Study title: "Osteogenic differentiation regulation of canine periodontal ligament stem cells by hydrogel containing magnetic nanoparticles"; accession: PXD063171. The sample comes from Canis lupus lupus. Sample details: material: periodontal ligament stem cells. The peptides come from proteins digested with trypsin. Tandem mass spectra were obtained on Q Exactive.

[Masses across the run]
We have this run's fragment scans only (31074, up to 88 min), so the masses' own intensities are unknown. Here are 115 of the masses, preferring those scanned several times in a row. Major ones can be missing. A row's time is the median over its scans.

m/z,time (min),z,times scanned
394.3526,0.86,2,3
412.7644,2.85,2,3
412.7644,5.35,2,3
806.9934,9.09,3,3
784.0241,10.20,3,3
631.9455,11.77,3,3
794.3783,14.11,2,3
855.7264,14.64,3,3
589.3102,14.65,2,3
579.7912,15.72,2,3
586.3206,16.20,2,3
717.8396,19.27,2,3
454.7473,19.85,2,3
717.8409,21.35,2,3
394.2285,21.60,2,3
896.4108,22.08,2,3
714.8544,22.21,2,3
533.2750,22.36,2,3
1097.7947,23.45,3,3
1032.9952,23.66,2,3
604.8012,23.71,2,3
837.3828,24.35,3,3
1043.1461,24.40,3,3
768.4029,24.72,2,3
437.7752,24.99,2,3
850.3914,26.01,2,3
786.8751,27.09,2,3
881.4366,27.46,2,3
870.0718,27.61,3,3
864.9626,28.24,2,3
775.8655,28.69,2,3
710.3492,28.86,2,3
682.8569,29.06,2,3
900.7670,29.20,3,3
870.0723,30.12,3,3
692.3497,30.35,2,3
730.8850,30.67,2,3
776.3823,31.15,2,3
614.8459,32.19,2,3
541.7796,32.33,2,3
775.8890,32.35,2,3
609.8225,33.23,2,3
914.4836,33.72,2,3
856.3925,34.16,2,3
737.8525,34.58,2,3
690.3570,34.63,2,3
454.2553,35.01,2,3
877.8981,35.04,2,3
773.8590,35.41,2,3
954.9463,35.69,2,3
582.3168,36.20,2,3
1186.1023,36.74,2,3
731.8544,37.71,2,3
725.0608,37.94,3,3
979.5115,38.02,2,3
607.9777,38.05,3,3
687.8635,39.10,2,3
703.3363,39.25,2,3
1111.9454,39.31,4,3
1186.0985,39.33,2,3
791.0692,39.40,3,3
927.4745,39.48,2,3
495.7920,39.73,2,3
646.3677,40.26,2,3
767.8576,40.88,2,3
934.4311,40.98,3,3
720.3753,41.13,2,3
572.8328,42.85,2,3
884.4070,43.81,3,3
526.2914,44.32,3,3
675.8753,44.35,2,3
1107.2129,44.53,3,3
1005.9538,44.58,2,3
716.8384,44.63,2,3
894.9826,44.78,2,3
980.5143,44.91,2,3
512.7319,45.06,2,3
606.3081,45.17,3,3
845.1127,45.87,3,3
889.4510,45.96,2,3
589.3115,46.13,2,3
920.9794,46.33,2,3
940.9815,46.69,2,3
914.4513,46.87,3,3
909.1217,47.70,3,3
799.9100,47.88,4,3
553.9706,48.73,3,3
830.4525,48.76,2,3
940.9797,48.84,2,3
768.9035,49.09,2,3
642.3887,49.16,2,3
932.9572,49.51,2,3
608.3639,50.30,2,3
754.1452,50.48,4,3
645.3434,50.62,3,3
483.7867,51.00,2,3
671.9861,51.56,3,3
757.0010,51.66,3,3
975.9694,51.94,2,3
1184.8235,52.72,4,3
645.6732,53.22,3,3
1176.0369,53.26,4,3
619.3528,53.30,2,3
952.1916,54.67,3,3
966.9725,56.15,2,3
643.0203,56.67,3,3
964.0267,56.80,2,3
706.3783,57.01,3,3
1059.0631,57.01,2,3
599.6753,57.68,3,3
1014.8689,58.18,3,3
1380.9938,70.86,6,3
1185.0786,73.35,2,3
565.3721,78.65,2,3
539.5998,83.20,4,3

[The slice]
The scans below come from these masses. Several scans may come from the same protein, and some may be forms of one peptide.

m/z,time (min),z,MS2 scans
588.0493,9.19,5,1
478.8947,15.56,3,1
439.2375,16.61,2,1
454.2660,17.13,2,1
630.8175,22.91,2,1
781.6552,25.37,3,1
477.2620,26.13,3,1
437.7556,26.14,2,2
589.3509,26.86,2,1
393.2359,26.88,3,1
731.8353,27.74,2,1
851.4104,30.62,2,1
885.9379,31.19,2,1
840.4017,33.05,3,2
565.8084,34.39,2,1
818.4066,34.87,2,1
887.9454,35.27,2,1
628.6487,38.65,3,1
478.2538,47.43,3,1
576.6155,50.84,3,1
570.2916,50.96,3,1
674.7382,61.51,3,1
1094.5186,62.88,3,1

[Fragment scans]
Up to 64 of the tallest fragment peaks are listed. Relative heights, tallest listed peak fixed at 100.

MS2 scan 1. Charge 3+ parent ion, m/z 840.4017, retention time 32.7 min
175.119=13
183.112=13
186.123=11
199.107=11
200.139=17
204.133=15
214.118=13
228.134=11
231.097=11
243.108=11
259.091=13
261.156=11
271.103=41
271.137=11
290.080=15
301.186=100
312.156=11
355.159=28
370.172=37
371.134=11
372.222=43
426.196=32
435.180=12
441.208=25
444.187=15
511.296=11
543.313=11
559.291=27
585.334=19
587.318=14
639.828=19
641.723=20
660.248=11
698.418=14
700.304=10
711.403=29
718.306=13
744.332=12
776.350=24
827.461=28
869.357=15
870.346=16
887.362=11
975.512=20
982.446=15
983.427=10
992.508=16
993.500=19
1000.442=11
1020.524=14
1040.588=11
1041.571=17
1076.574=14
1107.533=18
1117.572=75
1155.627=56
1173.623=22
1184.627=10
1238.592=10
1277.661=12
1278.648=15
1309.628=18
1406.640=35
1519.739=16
Top hit: QVC[Carbamidomethyl]QENQLIC[Carbamidomethyl]EPSFFQHLNK (90%)
Source protein: alpha-1,6-mannosyl-glycoprotein 6-beta-N-acetylglucosaminyltransferase (MGAT5, A0A8C0P6M3)
Peaks accounted for: {"y9": 1117.572, "y11": 1406.640, "y9++": 559.291, "a2": 200.139, "b7-NH3": 870.346, "y12": 1519.739, "b7-H2O": 869.357, "b8-H2O": 982.446, "y8": 1020.524, "b3-NH3": 371.134, "b8": 1000.442, "b7": 887.362, "b2": 228.134, "y4": 511.296, "y2": 261.156, "b8-NH3": 983.427}

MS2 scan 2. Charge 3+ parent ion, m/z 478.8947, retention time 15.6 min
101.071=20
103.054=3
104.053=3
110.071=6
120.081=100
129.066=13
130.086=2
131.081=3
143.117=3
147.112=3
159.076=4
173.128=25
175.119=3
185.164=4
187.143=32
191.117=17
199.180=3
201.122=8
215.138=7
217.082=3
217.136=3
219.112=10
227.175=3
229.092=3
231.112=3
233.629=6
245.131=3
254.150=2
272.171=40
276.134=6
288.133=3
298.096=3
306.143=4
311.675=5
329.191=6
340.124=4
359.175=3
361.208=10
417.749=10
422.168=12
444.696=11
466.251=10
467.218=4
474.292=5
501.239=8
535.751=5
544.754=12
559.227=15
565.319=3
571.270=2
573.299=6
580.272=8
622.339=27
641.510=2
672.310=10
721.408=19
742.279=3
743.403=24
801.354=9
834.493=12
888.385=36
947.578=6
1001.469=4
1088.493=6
Top hit: GAFASLSELHC[Carbamidomethyl]DK (99%)
Source protein: Hemoglobin fetal subunit beta (P02081, Bos taurus) (or a close relative), a common contaminant
Peaks accounted for: {"F immonium": 120.081, "y7": 888.385, "int SL-CO": 173.128, "a2": 101.071, "int AF-CO": 191.117, "y4": 559.227, "b2": 129.066, "y9++": 544.754, "y3": 422.168, "y7++": 444.696, "y5": 672.310, "int AF": 219.112, "y6": 801.354, "y10++": 580.272, "y8++": 501.239, "int SL": 201.122, "y9": 1088.493, "b3": 276.134, "H immonium": 110.071, "y9-H2O++": 535.751, "int FAS": 306.143, "y8": 1001.469, "int AS": 159.076, "int HC[Carbamidomethyl]": 298.096, "y1": 147.112, "int AS-CO": 131.081, "int SE": 217.082, "int FAS-H2O": 288.133, "y1-NH3": 130.086, "y10-H2O++": 571.270}
Another precursor seems to contribute: AGNNMLLVGVHGPR (3+), giving y1 175.119, y2 272.171, y3 329.191, y4 466.251, y5 565.319, y6 622.339, y7 721.408, y8 834.493, y9 947.578

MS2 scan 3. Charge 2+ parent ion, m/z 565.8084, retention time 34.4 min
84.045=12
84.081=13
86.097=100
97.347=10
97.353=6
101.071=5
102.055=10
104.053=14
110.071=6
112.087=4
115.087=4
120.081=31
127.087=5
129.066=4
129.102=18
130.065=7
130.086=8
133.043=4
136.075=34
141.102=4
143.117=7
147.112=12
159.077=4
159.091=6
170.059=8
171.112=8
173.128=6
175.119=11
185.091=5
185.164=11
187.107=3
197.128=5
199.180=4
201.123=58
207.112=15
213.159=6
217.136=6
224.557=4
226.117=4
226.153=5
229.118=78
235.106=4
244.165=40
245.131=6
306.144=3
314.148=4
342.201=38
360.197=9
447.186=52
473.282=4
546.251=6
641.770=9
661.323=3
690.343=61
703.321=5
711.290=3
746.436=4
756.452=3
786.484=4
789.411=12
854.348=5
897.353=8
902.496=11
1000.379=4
Top hit: DILVPSFDPK (99%)
Source protein: alpha-1,6-mannosyl-glycoprotein 6-beta-N-acetylglucosaminyltransferase (MGAT5, A0A8C0P6M3)
Peaks accounted for: {"L/I immonium": 86.097, "b2": 229.118, "y6": 690.343, "a2": 201.123, "int PSFD": 447.186, "y2": 244.165, "b3": 342.201, "F immonium": 120.081, "y1-H2O": 129.102, "int SF-CO": 207.112, "K-NH3 immonium": 84.081, "y1": 147.112, "y7": 789.411, "int LV-CO": 185.164, "y8": 902.496, "y1-NH3": 130.086, "int LV": 213.159, "int PS": 185.091, "int VP": 197.128, "y2-H2O": 226.153, "int SF": 235.106}

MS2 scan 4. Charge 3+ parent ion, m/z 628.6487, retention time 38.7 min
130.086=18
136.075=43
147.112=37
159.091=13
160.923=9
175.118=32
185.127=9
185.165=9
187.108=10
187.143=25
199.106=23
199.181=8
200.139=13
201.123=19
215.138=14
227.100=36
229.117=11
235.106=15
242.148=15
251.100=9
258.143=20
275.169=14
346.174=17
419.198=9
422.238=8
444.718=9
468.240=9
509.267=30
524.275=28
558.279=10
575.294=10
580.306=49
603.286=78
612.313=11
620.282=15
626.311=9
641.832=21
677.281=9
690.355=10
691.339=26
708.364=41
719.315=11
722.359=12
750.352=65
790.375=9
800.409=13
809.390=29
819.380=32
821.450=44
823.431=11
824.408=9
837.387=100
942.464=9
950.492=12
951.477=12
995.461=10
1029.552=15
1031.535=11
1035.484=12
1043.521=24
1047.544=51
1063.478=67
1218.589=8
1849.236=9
Top hit: [Delta:H(2)C(2)]-RFGSEFSPELQASFQK (70%)
Source protein: Hemoglobin fetal subunit beta (P02081, Bos taurus) (or a close relative), a common contaminant, if the peptide is right
Peaks accounted for: {"b7": 837.387, "b5": 603.286, "b9": 1063.478, "b6": 750.352, "y9": 1047.544, "y5": 580.306, "y7": 821.450, "y6": 708.364, "y1": 147.112, "int PE": 227.100, "b7-H2O": 819.380, "y4": 509.267, "a7": 809.390, "y9++": 524.275, "y6-NH3": 691.339, "int PE-CO": 199.106, "y2-NH3": 258.143, "y1-NH3": 130.086, "y6-NH3++": 346.174, "int LQ": 242.148, "int FS": 235.106, "y2": 275.169, "a6": 722.359, "a9": 1035.484, "y8": 950.492, "y6-H2O": 690.355, "a5": 575.294, "int PELQAS": 626.311, "int PELQ": 468.240, "b7++": 419.198, "precursor++": 942.464, "y3": 422.238}

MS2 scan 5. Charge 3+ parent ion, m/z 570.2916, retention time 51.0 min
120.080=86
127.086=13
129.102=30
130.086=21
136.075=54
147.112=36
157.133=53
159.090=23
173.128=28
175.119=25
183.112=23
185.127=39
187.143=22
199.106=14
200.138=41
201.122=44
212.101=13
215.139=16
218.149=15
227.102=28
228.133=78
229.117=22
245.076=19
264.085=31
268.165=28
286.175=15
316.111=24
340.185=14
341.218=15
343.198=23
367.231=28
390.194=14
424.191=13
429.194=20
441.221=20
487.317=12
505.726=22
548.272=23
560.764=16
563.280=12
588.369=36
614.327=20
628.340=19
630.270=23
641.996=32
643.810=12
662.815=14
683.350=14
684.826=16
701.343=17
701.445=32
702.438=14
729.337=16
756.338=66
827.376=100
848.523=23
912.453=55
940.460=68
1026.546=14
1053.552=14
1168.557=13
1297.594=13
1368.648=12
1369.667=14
Top hit: INLAEDILAWEHER (99%)
Source protein: BOS complex subunit NCLN (NCLN, A0A8I3NGV2)
Peaks accounted for: {"y6": 827.376, "b2": 228.133, "y7": 940.460, "y5": 756.338, "a2": 200.138, "y1": 175.119, "int AED": 316.111, "W immonium": 159.090, "y3": 441.221, "int LAED": 429.194, "y11++": 684.826, "b3": 341.218, "y8": 1053.552, "y9": 1168.557, "y3-NH3": 424.191, "y10": 1297.594, "y11": 1368.648}

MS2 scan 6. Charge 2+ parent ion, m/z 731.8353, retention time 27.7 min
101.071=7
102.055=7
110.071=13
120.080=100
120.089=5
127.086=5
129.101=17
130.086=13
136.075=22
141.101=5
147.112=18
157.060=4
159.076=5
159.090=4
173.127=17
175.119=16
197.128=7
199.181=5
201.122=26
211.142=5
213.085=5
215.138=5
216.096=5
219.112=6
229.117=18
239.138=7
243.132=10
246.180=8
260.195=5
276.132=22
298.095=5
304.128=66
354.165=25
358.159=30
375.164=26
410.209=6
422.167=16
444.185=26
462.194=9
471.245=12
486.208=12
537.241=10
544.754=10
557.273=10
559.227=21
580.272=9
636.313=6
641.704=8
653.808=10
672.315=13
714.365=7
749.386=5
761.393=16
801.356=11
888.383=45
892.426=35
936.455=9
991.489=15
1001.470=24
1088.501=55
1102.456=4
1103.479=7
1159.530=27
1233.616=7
Relative to scan 2, the neutral mass is about 27.99 Da heavier. Recurring here: scan 2's y4, y5, y6, y7, y8, y9, y9++ and y10++. Shifted by that mass: scan 2's b2 to 157.060, b3 to 304.128.
Top hit: [Formyl]-GAFASLSELHC[Carbamidomethyl]DK (90%)
Source protein: Hemoglobin fetal subunit beta (P02081, Bos taurus) (or a close relative), a common contaminant
Peaks accounted for: {"F immonium": 120.080, "b3": 304.128, "y9": 1088.501, "y7": 888.383, "y10": 1159.530, "int SL": 201.122, "b5-H2O": 444.185, "b4": 375.164, "y8": 1001.470, "a3": 276.132, "y4": 559.227, "y1": 147.112, "int SL-CO": 173.127, "y1-H2O": 129.101, "y3": 422.167, "H immonium": 110.071, "y5": 672.315, "y1-NH3": 130.086, "y6": 801.356, "b6-H2O": 557.273, "y11++": 653.808, "y9++": 544.754, "int EL": 243.132, "y10++": 580.272, "b5": 462.194, "E immonium": 102.055, "int AF": 219.112, "int HC[Carbamidomethyl]": 298.095, "int EL-CO": 215.138, "int AS": 159.076, "b2": 157.060}

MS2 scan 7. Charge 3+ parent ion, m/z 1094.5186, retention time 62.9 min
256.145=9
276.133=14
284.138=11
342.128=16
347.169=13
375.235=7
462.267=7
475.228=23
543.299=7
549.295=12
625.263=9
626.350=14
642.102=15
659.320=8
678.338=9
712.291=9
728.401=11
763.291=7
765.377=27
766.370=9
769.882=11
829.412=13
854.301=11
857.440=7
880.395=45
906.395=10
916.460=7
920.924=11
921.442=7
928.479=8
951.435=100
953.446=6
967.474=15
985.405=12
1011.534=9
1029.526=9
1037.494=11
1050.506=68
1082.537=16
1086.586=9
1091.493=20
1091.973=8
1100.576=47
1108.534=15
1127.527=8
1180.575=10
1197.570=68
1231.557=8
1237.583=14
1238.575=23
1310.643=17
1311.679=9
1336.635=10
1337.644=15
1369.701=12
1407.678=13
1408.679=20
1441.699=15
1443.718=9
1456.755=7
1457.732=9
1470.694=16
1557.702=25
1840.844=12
Top hit: AGFAQPSGLSLAPEDPWSC[Carbamidomethyl]LFVADSESSTVR (99%)
Source protein: NHL repeat-containing protein 2 (NHLRC2, A0A8C0TGP3)
Peaks accounted for: {"y9": 951.435, "y10": 1050.506, "y11": 1197.570, "b12": 1100.576, "y8": 880.395, "y7": 765.377, "y14": 1557.702, "b5": 475.228, "y19++": 1091.493, "y12": 1310.643, "int PED": 342.128, "y13": 1470.694, "b15": 1441.699, "b3": 276.133, "b9": 829.412, "b4": 347.169, "y5": 549.295, "y16": 1840.844, "y16++": 920.924, "int PW": 284.138, "b11-H2O": 1011.534, "y6": 678.338, "b11": 1029.526, "int PW-CO": 256.145, "int PEDPW": 625.263, "int PEDPWS": 712.291, "b7": 659.320, "b10": 916.460, "y4": 462.267, "y3": 375.235}

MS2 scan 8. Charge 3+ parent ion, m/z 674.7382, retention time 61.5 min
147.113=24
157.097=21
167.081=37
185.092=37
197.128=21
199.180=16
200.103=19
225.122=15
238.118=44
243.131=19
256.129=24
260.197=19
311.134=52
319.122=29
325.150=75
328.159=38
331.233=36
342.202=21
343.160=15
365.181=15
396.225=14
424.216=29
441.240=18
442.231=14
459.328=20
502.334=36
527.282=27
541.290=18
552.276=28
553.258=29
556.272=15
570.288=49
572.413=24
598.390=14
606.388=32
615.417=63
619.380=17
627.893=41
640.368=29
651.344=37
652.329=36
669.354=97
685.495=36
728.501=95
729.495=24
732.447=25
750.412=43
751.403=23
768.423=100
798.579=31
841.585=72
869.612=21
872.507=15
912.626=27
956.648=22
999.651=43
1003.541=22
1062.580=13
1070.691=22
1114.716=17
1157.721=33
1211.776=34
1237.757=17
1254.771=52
Top hit: [Gln->pyro-Glu]-QAQIEVVPSAFALIIKALK (99%)
Source protein: a variant or close relative of Large ribosomal subunit protein uL11 (RPL12, E2RR58)
Peaks accounted for: {"y12-NH3": 1254.771, "b3": 311.134, "int PSA-H2O": 238.118, "y9-NH3": 999.651, "y12-NH3++": 627.893, "y6": 685.495, "y3": 331.233, "b6": 652.329, "y11-NH3": 1157.721, "y7": 798.579, "b4": 424.216, "b5": 553.258, "int PSA": 256.129, "y1": 147.113, "y5": 572.413, "b7": 751.403, "y10-NH3": 1070.691, "y8": 869.612, "int IEV": 342.202, "y4": 459.328, "y2": 260.197, "a4": 396.225, "int AQIE": 442.231}

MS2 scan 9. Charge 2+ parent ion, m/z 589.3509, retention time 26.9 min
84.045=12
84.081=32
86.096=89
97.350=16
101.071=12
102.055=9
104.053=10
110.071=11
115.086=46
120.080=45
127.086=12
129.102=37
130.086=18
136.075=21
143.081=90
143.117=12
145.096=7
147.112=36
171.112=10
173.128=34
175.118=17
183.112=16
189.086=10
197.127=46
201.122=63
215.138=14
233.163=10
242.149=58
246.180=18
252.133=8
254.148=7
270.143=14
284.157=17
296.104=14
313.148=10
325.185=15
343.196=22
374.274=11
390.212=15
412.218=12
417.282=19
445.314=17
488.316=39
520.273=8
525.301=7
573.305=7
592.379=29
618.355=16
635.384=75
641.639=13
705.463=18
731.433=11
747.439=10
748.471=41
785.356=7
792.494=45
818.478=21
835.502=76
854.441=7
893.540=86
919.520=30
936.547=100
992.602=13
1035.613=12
Top hit: AAVTSLFAK[Carbamyl]VK (85%)
Source protein: Hemoglobin fetal subunit beta (P02081, Bos taurus) (or a close relative), a common contaminant
Peaks accounted for: {"y8": 936.547, "b2": 143.081, "L/I immonium": 86.096, "y7": 835.502, "y5": 635.384, "int VT": 201.122, "b3": 242.149, "a2": 115.086, "F immonium": 120.080, "y6": 748.471, "y4": 488.316, "y1-H2O": 129.102, "y1": 147.112, "int VT-CO": 173.128, "K-NH3 immonium": 84.081, "y8-NH3": 919.520, "b4": 343.196, "y7-NH3": 818.478, "y3": 417.282, "y2": 246.180, "y1-NH3": 130.086, "int VT-H2O": 183.112, "y5-NH3": 618.355, "b4-H2O": 325.185, "int FAK[Carbamyl]": 390.212, "b5-H2O": 412.218, "y9": 1035.613, "int AV-CO": 143.117, "int TS": 189.086, "int AV": 171.112, "b6-H2O": 525.301}

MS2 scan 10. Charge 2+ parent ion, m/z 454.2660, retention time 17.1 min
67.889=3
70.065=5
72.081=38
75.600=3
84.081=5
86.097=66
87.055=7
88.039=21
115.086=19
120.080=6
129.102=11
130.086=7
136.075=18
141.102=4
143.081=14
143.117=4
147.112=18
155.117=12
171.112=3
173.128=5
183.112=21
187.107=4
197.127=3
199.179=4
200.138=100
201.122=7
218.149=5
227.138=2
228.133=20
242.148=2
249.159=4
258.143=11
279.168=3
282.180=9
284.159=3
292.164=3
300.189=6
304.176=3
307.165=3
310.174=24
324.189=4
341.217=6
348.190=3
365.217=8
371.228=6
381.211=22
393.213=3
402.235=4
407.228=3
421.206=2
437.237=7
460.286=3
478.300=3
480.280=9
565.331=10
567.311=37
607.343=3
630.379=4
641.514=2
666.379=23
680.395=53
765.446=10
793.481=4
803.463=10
Against scan 9, this peptide measures about 270.17 Da lighter. The peaks in common include that scan's b2, b3 and y1. Shifted by that mass: scan 9's y4 to 218.149 (y2 here), y5 to 365.217 (y3 here), y6 to 478.300 (y4 here), y7 to 565.331 (y5 here), y8 to 666.379 (y6 here).
Top hit: AAVTSLFAK (99%)
Source protein: Hemoglobin fetal subunit beta (P02081, Bos taurus) (or a close relative), a common contaminant
Peaks accounted for: {"y2-H2O": 200.138, "L/I immonium": 86.097, "V immonium": 72.081, "y6": 666.379, "a2": 115.086, "y1": 147.112, "b2": 143.081, "y1-H2O": 129.102, "y7": 765.446, "y5": 565.331, "y3": 365.217, "y2-NH3": 201.122, "y1-NH3": 130.086, "F immonium": 120.080, "K-NH3 immonium": 84.081, "y2": 218.149, "y3-NH3": 348.190, "y4": 478.300, "y4-H2O": 460.286, "b3": 242.148}

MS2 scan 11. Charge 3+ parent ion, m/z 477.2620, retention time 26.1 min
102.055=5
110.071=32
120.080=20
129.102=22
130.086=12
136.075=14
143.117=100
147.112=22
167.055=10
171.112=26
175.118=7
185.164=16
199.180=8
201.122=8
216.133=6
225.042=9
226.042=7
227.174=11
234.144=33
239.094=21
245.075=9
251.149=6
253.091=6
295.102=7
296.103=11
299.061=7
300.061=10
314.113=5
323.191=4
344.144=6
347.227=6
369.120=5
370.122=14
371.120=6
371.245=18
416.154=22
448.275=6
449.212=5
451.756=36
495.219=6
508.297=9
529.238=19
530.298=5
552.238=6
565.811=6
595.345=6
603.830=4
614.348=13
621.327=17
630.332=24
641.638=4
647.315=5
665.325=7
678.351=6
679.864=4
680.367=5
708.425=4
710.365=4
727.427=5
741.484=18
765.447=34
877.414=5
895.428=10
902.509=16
Top hit: AVEDIHGLFTLSK (99%)
Source protein: Eukaryotic translation initiation factor 3 subunit A (EIF3A, A0A8C0Z702)
Peaks accounted for: {"a2": 143.117, "y8++": 451.756, "y7": 765.447, "y2": 234.144, "H immonium": 110.071, "b2": 171.112, "y11++": 630.332, "y1-H2O": 129.102, "y1": 147.112, "F immonium": 120.080, "y11-H2O++": 621.327, "y8": 902.509, "y1-NH3": 130.086, "y9++": 508.297, "int ED": 245.075, "int LS": 201.122, "b6": 665.325, "int VED": 344.144, "y2-H2O": 216.133, "y5": 595.345, "int EDIH": 495.219, "y4": 448.275, "y10++": 565.811, "y3": 347.227, "int IH": 251.149, "b6-H2O": 647.315, "E immonium": 102.055, "y12++ isotope": 680.367, "y6": 708.425, "y12++": 679.864}

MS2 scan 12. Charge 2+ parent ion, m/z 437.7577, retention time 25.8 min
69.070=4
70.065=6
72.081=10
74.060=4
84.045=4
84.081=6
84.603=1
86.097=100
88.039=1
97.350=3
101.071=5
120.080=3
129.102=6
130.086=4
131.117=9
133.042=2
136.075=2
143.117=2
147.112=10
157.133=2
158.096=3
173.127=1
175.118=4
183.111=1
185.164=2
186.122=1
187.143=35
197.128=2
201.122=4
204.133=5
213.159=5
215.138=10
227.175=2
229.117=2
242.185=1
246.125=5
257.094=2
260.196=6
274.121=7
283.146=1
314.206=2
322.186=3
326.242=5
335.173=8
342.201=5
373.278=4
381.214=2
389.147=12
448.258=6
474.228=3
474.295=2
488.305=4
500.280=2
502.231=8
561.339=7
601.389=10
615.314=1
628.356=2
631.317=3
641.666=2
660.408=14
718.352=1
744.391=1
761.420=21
Top hit: IC[Carbamidomethyl]LDILK (85%) / LC[Carbamidomethyl]LDILK (5%) / LC[Carbamidomethyl]LDLLK (5%)
Source protein: Ubiquitin conjugating enzyme E2 N (LOC119877539, A0A8C0T0F8)
Fragments explained for the first candidate: {"L/I immonium": 86.097, "y6": 761.420, "int C[Carbamidomethyl]LD": 389.147, "y5": 601.389, "y1": 147.112, "b4": 502.231, "b2": 274.121, "y1-H2O": 129.102, "y2": 260.196, "K-NH3 immonium": 84.081, "int LDI": 342.201, "a2": 246.125, "y3": 373.278, "y1-NH3": 130.086, "y4": 488.305, "int LD-CO": 201.122, "int LD": 229.117, "C(cam) immonium": 133.042, "int IL": 227.175, "y6++": 381.214, "b5": 615.314, "y6-NH3": 744.391, "y2-H2O": 242.185, "D immonium": 88.039}
Another precursor seems to contribute: TLVLLMGK (2+), giving y2 204.133, b2 215.138, b3 314.206, y3 335.173, y4 448.258, y5 561.339, y6 660.408

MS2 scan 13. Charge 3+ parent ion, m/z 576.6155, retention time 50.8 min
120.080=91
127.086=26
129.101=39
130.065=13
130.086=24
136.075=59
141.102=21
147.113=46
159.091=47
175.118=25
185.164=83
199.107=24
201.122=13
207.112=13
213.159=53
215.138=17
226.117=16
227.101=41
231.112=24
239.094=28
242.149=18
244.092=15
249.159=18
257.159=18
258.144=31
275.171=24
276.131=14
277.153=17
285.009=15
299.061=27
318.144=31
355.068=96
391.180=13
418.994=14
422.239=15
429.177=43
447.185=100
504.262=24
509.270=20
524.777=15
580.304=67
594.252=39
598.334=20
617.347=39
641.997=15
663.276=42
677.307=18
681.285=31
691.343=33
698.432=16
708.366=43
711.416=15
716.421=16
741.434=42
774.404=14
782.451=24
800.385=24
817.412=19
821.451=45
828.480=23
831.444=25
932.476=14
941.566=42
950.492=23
Top hit: [Delta:H(2)C(2)]-FGSEFSPELQASFQK (90%)
Source protein: Hemoglobin fetal subunit beta (P02081, Bos taurus) (or a close relative), a common contaminant
Peaks accounted for: {"b4": 447.185, "F immonium": 120.080, "y5": 580.304, "y1": 147.113, "y7": 821.451, "y6": 708.366, "b4-H2O": 429.177, "b6-H2O": 663.276, "int PE": 227.101, "b5": 594.252, "y1-H2O": 129.101, "y6-NH3": 691.343, "b6": 681.285, "b3": 318.144, "y2-NH3": 258.144, "y1-NH3": 130.086, "y2": 275.171, "int PE-CO": 199.107, "b2": 231.112, "y8": 950.492, "y4": 509.270, "int LQ": 242.149, "y2-H2O": 257.159, "y3": 422.239, "int FQ": 276.131, "y8-H2O": 932.476}

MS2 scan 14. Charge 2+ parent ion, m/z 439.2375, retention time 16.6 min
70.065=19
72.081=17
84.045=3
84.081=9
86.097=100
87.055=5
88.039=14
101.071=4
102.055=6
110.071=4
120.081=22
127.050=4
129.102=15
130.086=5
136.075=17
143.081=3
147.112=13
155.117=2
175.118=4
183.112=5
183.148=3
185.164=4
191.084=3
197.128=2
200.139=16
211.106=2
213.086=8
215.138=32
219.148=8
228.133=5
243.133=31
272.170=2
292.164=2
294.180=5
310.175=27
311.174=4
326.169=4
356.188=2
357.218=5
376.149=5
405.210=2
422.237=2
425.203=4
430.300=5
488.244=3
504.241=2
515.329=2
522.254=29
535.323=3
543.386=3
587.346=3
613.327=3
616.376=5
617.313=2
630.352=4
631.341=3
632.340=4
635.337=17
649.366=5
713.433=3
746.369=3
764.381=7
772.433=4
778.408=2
Top hit: LELPDYK (99%)
Source protein: NADH dehydrogenase [ubiquinone] 1 beta subcomplex subunit 3 (NDUFB3, A0A8C0TFQ6)
Peaks accounted for: {"L/I immonium": 86.097, "a2": 215.138, "b2": 243.133, "y4": 522.254, "y2": 310.175, "P immonium": 70.065, "Y immonium": 136.075, "y5": 635.337, "y1-H2O": 129.102, "D immonium": 88.039, "y1": 147.112, "K-NH3 immonium": 84.081, "int PD": 213.086, "y6": 764.381, "E immonium": 102.055, "y1-NH3": 130.086, "int PDY": 376.149, "int LPD": 326.169, "y3": 425.203, "E-H2O immonium": 84.045, "y6-H2O": 746.369, "y2-H2O": 292.164, "y4-H2O": 504.241}

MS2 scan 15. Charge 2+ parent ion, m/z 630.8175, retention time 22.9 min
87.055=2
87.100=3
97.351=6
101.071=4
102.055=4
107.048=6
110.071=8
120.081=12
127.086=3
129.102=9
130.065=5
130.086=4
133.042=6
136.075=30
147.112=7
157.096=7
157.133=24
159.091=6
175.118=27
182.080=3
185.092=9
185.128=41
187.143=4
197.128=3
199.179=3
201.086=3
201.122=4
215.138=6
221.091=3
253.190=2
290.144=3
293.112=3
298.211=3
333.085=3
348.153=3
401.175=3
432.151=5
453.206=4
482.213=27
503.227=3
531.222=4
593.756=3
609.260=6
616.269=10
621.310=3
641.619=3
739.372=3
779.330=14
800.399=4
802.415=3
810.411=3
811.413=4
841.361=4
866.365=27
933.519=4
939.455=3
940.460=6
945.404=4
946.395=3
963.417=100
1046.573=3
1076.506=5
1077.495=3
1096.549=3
Top hit: ALIPSYYYDR (99%)
Source protein: Tissue factor pathway inhibitor (TFPI2, A0A8C0S961)
Peaks accounted for: {"y7": 963.417, "b2": 185.128, "Y immonium": 136.075, "y7++": 482.213, "y6": 866.365, "y1": 175.118, "a2": 157.133, "y5": 779.330, "y4": 616.269, "int PS": 185.092, "int PS-CO": 157.096, "y8": 1076.506, "y3": 453.206, "y7-H2O": 945.404, "b3": 298.211, "int PSY": 348.153, "y2": 290.144, "y7-NH3": 946.395}

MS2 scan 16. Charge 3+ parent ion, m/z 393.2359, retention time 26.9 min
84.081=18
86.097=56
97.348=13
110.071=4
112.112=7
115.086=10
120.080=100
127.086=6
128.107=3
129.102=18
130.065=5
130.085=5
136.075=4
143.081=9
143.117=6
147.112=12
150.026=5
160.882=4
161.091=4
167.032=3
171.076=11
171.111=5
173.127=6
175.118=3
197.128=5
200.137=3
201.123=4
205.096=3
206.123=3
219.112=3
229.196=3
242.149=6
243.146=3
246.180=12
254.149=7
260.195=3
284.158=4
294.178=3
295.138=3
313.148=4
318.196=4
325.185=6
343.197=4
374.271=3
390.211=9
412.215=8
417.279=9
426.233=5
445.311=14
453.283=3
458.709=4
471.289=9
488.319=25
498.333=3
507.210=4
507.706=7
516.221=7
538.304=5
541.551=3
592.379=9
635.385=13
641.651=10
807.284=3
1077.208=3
The same neutral mass as scan 9, at another charge and at about the same time. Recurring here: that scan's b2, b3, b4, y1, y2, y3, y4 and y5.
Top hit: AAVTSLFAK[Carbamyl]VK (90%)
Source protein: Hemoglobin fetal subunit beta (P02081, Bos taurus) (or a close relative), a common contaminant
Peaks accounted for: {"F immonium": 120.080, "L/I immonium": 86.097, "y4": 488.319, "K-NH3 immonium": 84.081, "y1-H2O": 129.102, "y5": 635.385, "y1": 147.112, "y2": 246.180, "a2": 115.086, "b2": 143.081, "int FAK[Carbamyl]": 390.211, "y3": 417.279, "y4-NH3": 471.289, "b5-H2O": 412.215, "int AV-CO": 143.117, "b3": 242.149, "int VT-CO": 173.127, "b4-H2O": 325.185, "int AV": 171.111, "y1-NH3": 130.085, "y5++": 318.196, "b4": 343.197, "int VT": 201.123, "int AK[Carbamyl]": 243.146, "int FA": 219.112}

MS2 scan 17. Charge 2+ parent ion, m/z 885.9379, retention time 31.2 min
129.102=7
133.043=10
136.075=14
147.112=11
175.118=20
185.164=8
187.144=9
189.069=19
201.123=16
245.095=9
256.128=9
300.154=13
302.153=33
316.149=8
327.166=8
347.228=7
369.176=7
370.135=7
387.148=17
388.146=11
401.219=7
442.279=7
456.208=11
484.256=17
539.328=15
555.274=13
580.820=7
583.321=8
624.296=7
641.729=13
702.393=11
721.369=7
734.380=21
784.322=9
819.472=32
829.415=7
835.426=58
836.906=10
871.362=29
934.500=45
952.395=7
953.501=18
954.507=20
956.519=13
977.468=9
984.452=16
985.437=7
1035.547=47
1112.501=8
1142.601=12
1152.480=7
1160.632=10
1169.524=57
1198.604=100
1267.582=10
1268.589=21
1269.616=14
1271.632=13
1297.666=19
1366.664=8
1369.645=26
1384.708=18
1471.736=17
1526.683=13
Top hit: [Acetyl]-ASEGLEGEHPSVTLFR (90%)
Source protein: Protein ABHD14A (ACY1, A0A8C0MVF1)
Peaks accounted for: {"y7": 819.472, "y1": 175.118, "y12": 1384.708, "b4": 387.148, "y8": 956.519, "y11": 1271.632, "y10": 1142.601, "b9": 952.395, "y15++": 829.415, "y13++": 721.369}
Another precursor seems to contribute: GMLVTVGQLSC[Carbamidomethyl]YDQAK (2+), giving y1 147.112, b2 189.069, b3 302.153, b4 401.219, y5 624.296, y6 784.322, y7 871.362, y9 1112.501, y10 1169.524, y11 1268.589

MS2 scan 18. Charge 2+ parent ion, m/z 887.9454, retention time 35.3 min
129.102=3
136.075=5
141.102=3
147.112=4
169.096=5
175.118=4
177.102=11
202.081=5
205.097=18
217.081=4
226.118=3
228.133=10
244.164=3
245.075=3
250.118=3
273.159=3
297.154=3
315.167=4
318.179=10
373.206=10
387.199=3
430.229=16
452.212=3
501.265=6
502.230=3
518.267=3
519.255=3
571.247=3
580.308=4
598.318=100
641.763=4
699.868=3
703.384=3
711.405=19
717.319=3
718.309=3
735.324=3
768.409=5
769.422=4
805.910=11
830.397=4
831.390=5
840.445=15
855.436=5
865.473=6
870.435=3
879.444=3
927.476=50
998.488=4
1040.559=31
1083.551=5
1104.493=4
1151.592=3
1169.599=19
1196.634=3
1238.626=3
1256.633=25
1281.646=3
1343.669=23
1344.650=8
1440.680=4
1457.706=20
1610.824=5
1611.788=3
Top hit: GFLNSSELSELPAGPEK (99%)
Source protein: Elongation factor Ts, mitochondrial (TSFM, A0A8C0MDT7)
Peaks accounted for: {"y6": 598.318, "y9": 927.476, "y10": 1040.559, "y12": 1256.633, "y13": 1343.669, "y14": 1457.706, "y7": 711.405, "y11": 1169.599, "b2": 205.097, "y4": 430.229, "y8": 840.445, "a2": 177.102, "b3": 318.179, "y3": 373.206, "int LN": 228.133, "y5": 501.265, "b8-NH3": 831.390, "int PA": 169.096, "int NS": 202.081, "y1": 147.112, "y14-NH3": 1440.680, "y6-H2O": 580.308, "int SE": 217.081, "int LNS": 315.167, "b8-H2O": 830.397, "b7": 735.324, "int PAGPE": 452.212, "b7-NH3": 718.309, "b7-H2O": 717.319, "int PAG": 226.118, "y11-H2O": 1151.592, "b5": 519.255, "y12-H2O": 1238.626, "y1-H2O": 129.102, "int PA-CO": 141.102, "b5-NH3": 502.230, "int LNS-H2O": 297.154}

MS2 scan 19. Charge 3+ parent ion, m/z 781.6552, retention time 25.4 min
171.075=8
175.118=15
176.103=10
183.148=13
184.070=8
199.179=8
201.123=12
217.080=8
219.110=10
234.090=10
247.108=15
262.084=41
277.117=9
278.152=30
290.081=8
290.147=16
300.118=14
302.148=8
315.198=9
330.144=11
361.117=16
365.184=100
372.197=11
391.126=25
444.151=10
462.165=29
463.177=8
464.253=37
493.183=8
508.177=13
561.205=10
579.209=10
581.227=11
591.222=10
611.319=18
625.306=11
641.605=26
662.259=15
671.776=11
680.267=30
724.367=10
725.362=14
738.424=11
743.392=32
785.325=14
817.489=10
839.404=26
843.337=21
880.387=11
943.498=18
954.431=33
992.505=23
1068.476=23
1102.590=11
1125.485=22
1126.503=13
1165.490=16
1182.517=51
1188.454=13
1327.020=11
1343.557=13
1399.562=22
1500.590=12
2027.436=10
Top hit: TC[Carbamidomethyl]EAFAYTGC[Carbamidomethyl]GGNDNNFVSMK (99%)
Source protein: Tissue factor pathway inhibitor (TFPI2, A0A8C0S961)
Peaks accounted for: {"y3": 365.184, "y11": 1182.517, "b2": 262.084, "y4": 464.253, "y8": 954.431, "y2": 278.152, "b6": 680.267, "b4": 462.165, "y7": 839.404, "b3": 391.126, "y9": 1068.476, "y13": 1399.562, "y10": 1125.485, "b7": 843.337, "y5": 611.319, "y11-NH3": 1165.490, "int AFA": 290.147, "int C[Carbamidomethyl]EA": 361.117, "b6-H2O": 662.259, "y6": 725.362, "y12++": 671.776, "b5-H2O": 591.222, "a2": 234.090, "int AF": 219.110, "b4-H2O": 444.151, "int C[Carbamidomethyl]E": 290.081}

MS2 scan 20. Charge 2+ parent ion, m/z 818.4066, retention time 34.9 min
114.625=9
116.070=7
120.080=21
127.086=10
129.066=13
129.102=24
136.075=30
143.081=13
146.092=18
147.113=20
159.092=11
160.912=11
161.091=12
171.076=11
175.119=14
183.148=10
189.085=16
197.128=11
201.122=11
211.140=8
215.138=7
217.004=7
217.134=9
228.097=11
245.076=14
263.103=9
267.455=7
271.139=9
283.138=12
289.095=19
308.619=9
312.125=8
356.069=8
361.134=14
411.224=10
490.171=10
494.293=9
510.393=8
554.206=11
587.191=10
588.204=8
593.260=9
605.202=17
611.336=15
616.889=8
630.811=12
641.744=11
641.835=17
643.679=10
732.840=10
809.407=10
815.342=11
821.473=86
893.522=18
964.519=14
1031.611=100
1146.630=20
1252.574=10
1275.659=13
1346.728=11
Top hit: STGDEDPLPLSLTYK (99%)
Source protein: Diphosphomevalonate decarboxylase (MVD, A0A8I3RRE8)
Peaks accounted for: {"y9": 1031.611, "y7": 821.473, "Y immonium": 136.075, "y1-H2O": 129.102, "y1": 147.113, "y10": 1146.630, "b6": 605.202, "b2": 189.085, "y5": 611.336, "b4": 361.134, "int DE": 245.076, "y11": 1275.659, "a2": 161.091, "int LT-H2O": 197.128, "int LS": 201.122, "b8": 815.342, "b3-H2O": 228.097, "b2-H2O": 171.076, "b5": 490.171, "y3": 411.224, "b6-H2O": 587.191, "precursor-H2O++": 809.407, "int LT": 215.138}

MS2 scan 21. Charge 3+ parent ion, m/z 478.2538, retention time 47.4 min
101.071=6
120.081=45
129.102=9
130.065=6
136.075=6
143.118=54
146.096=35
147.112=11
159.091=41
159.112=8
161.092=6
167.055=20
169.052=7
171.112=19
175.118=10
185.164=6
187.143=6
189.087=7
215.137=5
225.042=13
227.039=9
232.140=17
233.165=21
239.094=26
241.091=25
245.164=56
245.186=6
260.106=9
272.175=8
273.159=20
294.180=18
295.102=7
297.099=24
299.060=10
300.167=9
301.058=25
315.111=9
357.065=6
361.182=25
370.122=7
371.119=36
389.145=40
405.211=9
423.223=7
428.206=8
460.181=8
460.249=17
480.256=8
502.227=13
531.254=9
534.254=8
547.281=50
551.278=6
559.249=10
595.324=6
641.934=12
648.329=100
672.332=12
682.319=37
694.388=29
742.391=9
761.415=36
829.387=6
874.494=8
Top hit: AVSDWLITSVEGR (99%)
Source protein: BOS complex subunit NCLN (NCLN, A0A8I3NGV2)
Peaks accounted for: {"y6": 648.329, "a2": 143.118, "y5": 547.281, "W immonium": 159.091, "int SDW": 389.145, "y7": 761.415, "y3": 361.182, "b2": 171.112, "y4": 460.249, "y2": 232.140, "int SDWL": 502.227, "b6": 672.332, "y1": 175.118, "b5": 559.249, "a5": 531.254, "y8": 874.494}

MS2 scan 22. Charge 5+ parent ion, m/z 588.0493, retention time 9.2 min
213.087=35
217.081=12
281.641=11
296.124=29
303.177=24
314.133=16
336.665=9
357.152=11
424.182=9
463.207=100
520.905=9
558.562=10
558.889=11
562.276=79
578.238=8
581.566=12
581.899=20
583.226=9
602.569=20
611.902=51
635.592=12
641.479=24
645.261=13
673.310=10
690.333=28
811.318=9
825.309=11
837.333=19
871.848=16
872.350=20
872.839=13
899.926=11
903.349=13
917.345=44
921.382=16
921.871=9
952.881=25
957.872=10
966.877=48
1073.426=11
Top hit: SPESGHTEVEHC[Carbamidomethyl]HGEC[Carbamidomethyl]VPDTQVC[Carbamidomethyl]GAR at M+1 (90%)
Source protein: WD repeat domain 54 (WDR54, A0A8C0RPD1)
Peaks accounted for: {"y4": 463.207, "y5": 562.276, "b16+++": 611.902, "b17++": 966.877, "b16++": 917.345, "int PD": 213.087, "b3-H2O": 296.124, "y6": 690.333, "y3": 303.177, "b15++": 837.333, "b3": 314.133, "int ES": 217.081, "y5++": 281.641, "b17-H2O++": 957.872, "b15+++": 558.562, "y6-NH3": 673.310}

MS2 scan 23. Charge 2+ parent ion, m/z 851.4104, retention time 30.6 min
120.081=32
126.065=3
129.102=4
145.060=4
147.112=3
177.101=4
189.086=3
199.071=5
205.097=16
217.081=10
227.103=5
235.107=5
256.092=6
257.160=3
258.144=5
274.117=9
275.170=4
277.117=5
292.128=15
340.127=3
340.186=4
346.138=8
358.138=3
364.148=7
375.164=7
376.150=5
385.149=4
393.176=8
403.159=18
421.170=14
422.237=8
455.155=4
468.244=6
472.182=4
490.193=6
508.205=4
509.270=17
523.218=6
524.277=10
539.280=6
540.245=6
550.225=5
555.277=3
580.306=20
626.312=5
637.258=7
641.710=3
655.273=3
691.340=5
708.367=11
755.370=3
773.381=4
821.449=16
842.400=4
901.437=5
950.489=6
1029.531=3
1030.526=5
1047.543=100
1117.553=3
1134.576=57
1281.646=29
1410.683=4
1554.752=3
Compared with scan 13, this peptide measures about 26.02 Da lighter. The peaks in common include that scan's y1, y2, y3, y4, y5, y6, y7 and y8. Moved by the same mass: that scan's b2 to 205.097, b3 to 292.128, b4 to 421.170, b6 to 655.273.
Top hit: FGSEFSPELQASFQK (99%)
Source protein: Hemoglobin fetal subunit beta (P02081, Bos taurus) (or a close relative), a common contaminant
Peaks accounted for: {"y9": 1047.543, "y10": 1134.576, "F immonium": 120.081, "y11": 1281.646, "y5": 580.306, "b4-H2O": 403.159, "y4": 509.270, "b2": 205.097, "y7": 821.449, "b3": 292.128, "b4": 421.170, "y6": 708.367, "int SE": 217.081, "y9++": 524.277, "b3-H2O": 274.117, "a4": 393.176, "int SEF-H2O": 346.138, "y3": 422.237, "int SEF": 364.148, "b6-H2O": 637.258, "int PELQA": 539.280, "int PELQ": 468.244, "y8": 950.489, "y6-NH3": 691.340, "int SE-H2O": 199.071, "y9-NH3": 1030.526, "y2-NH3": 258.144, "int FS": 235.107, "b5-H2O": 550.225, "int PELQAS": 626.312, "int PE": 227.103, "int EF": 277.117, "int PEL": 340.186, "int GS": 145.060, "y12": 1410.683, "precursor-H2O++": 842.400, "y2": 275.170, "y1-H2O": 129.102, "a2": 177.101, "y1": 147.112, "y9-H2O": 1029.531, "y14": 1554.752, "b6": 655.273, "int SE-CO": 189.086, "y2-H2O": 257.160, "y10-NH3": 1117.553}

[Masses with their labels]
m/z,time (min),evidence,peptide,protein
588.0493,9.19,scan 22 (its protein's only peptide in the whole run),SPESGHTEVEHC[Carbamidomethyl]HGEC[Carbamidomethyl]VPDTQVC[Carbamidomethyl]GAR at M+1,WDR54 (rests on one peptide)
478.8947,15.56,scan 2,GAFASLSELHC[Carbamidomethyl]DK,"Hemoglobin fetal subunit beta (P02081) of Bos taurus (or a close relative), a contaminant"
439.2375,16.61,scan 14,LELPDYK,NDUFB3
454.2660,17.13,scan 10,AAVTSLFAK,"Hemoglobin fetal subunit beta (P02081) of Bos taurus (or a close relative), a contaminant"
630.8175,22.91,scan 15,ALIPSYYYDR,TFPI2
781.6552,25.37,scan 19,TC[Carbamidomethyl]EAFAYTGC[Carbamidomethyl]GGNDNNFVSMK,TFPI2
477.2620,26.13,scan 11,AVEDIHGLFTLSK,EIF3A
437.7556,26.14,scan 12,IC[Carbamidomethyl]LDILK,Ubiquitin conjugating enzyme E2 N (A0A8C0T0F8)
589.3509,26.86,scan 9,AAVTSLFAK[Carbamyl]VK,"Hemoglobin fetal subunit beta (P02081) of Bos taurus (or a close relative), a contaminant"
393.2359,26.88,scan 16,AAVTSLFAK[Carbamyl]VK,"Hemoglobin fetal subunit beta (P02081) of Bos taurus (or a close relative), a contaminant"
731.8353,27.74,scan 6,[Formyl]-GAFASLSELHC[Carbamidomethyl]DK,"Hemoglobin fetal subunit beta (P02081) of Bos taurus (or a close relative), a contaminant"
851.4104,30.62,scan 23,FGSEFSPELQASFQK,"Hemoglobin fetal subunit beta (P02081) of Bos taurus (or a close relative), a contaminant"
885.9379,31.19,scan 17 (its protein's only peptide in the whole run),[Acetyl]-ASEGLEGEHPSVTLFR,ACY1 (rests on one peptide)
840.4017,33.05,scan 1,QVC[Carbamidomethyl]QENQLIC[Carbamidomethyl]EPSFFQHLNK,MGAT5
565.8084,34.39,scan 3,DILVPSFDPK,MGAT5
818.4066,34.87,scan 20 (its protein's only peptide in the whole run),STGDEDPLPLSLTYK,MVD (rests on one peptide)
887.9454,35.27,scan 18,GFLNSSELSELPAGPEK,TSFM
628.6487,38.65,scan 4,[Delta:H(2)C(2)]-RFGSEFSPELQASFQK (uncertain),"Hemoglobin fetal subunit beta (P02081) of Bos taurus (or a close relative), a contaminant, if the peptide is right"
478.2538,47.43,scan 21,AVSDWLITSVEGR,NCLN
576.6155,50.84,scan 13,[Delta:H(2)C(2)]-FGSEFSPELQASFQK,"Hemoglobin fetal subunit beta (P02081) of Bos taurus (or a close relative), a contaminant"
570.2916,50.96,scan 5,INLAEDILAWEHER,NCLN
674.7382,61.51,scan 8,[Gln->pyro-Glu]-QAQIEVVPSAFALIIKALK,a variant or close relative of RPL12
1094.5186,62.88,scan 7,AGFAQPSGLSLAPEDPWSC[Carbamidomethyl]LFVADSESSTVR,NHLRC2

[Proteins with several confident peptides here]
- Scans 1 and 3: 2 peptides of alpha-1,6-mannosyl-glycoprotein 6-beta-N-acetylglucosaminyltransferase (MGAT5, A0A8C0P6M3). These scans cover residues 651-670 and 689-698 of its 757 residues.
- Scans 2, 6, 9, 10, 13, 16 and 23: 4 peptides of Hemoglobin fetal subunit beta (P02081, Bos taurus), a common contaminant. These scans cover residues 8-18, 82-94 and 117-131 of its 145 residues. Scan 4 may belong here too.
- Scans 5 and 21: 2 peptides of BOS complex subunit NCLN (NCLN, A0A8I3NGV2). These scans cover residues 195-207 and 361-374 of its 563 residues.
- Scans 15 and 19: 2 peptides of Tissue factor pathway inhibitor (TFPI2, A0A8C0S961). These scans cover residues 48-57 and 180-200 of its 235 residues.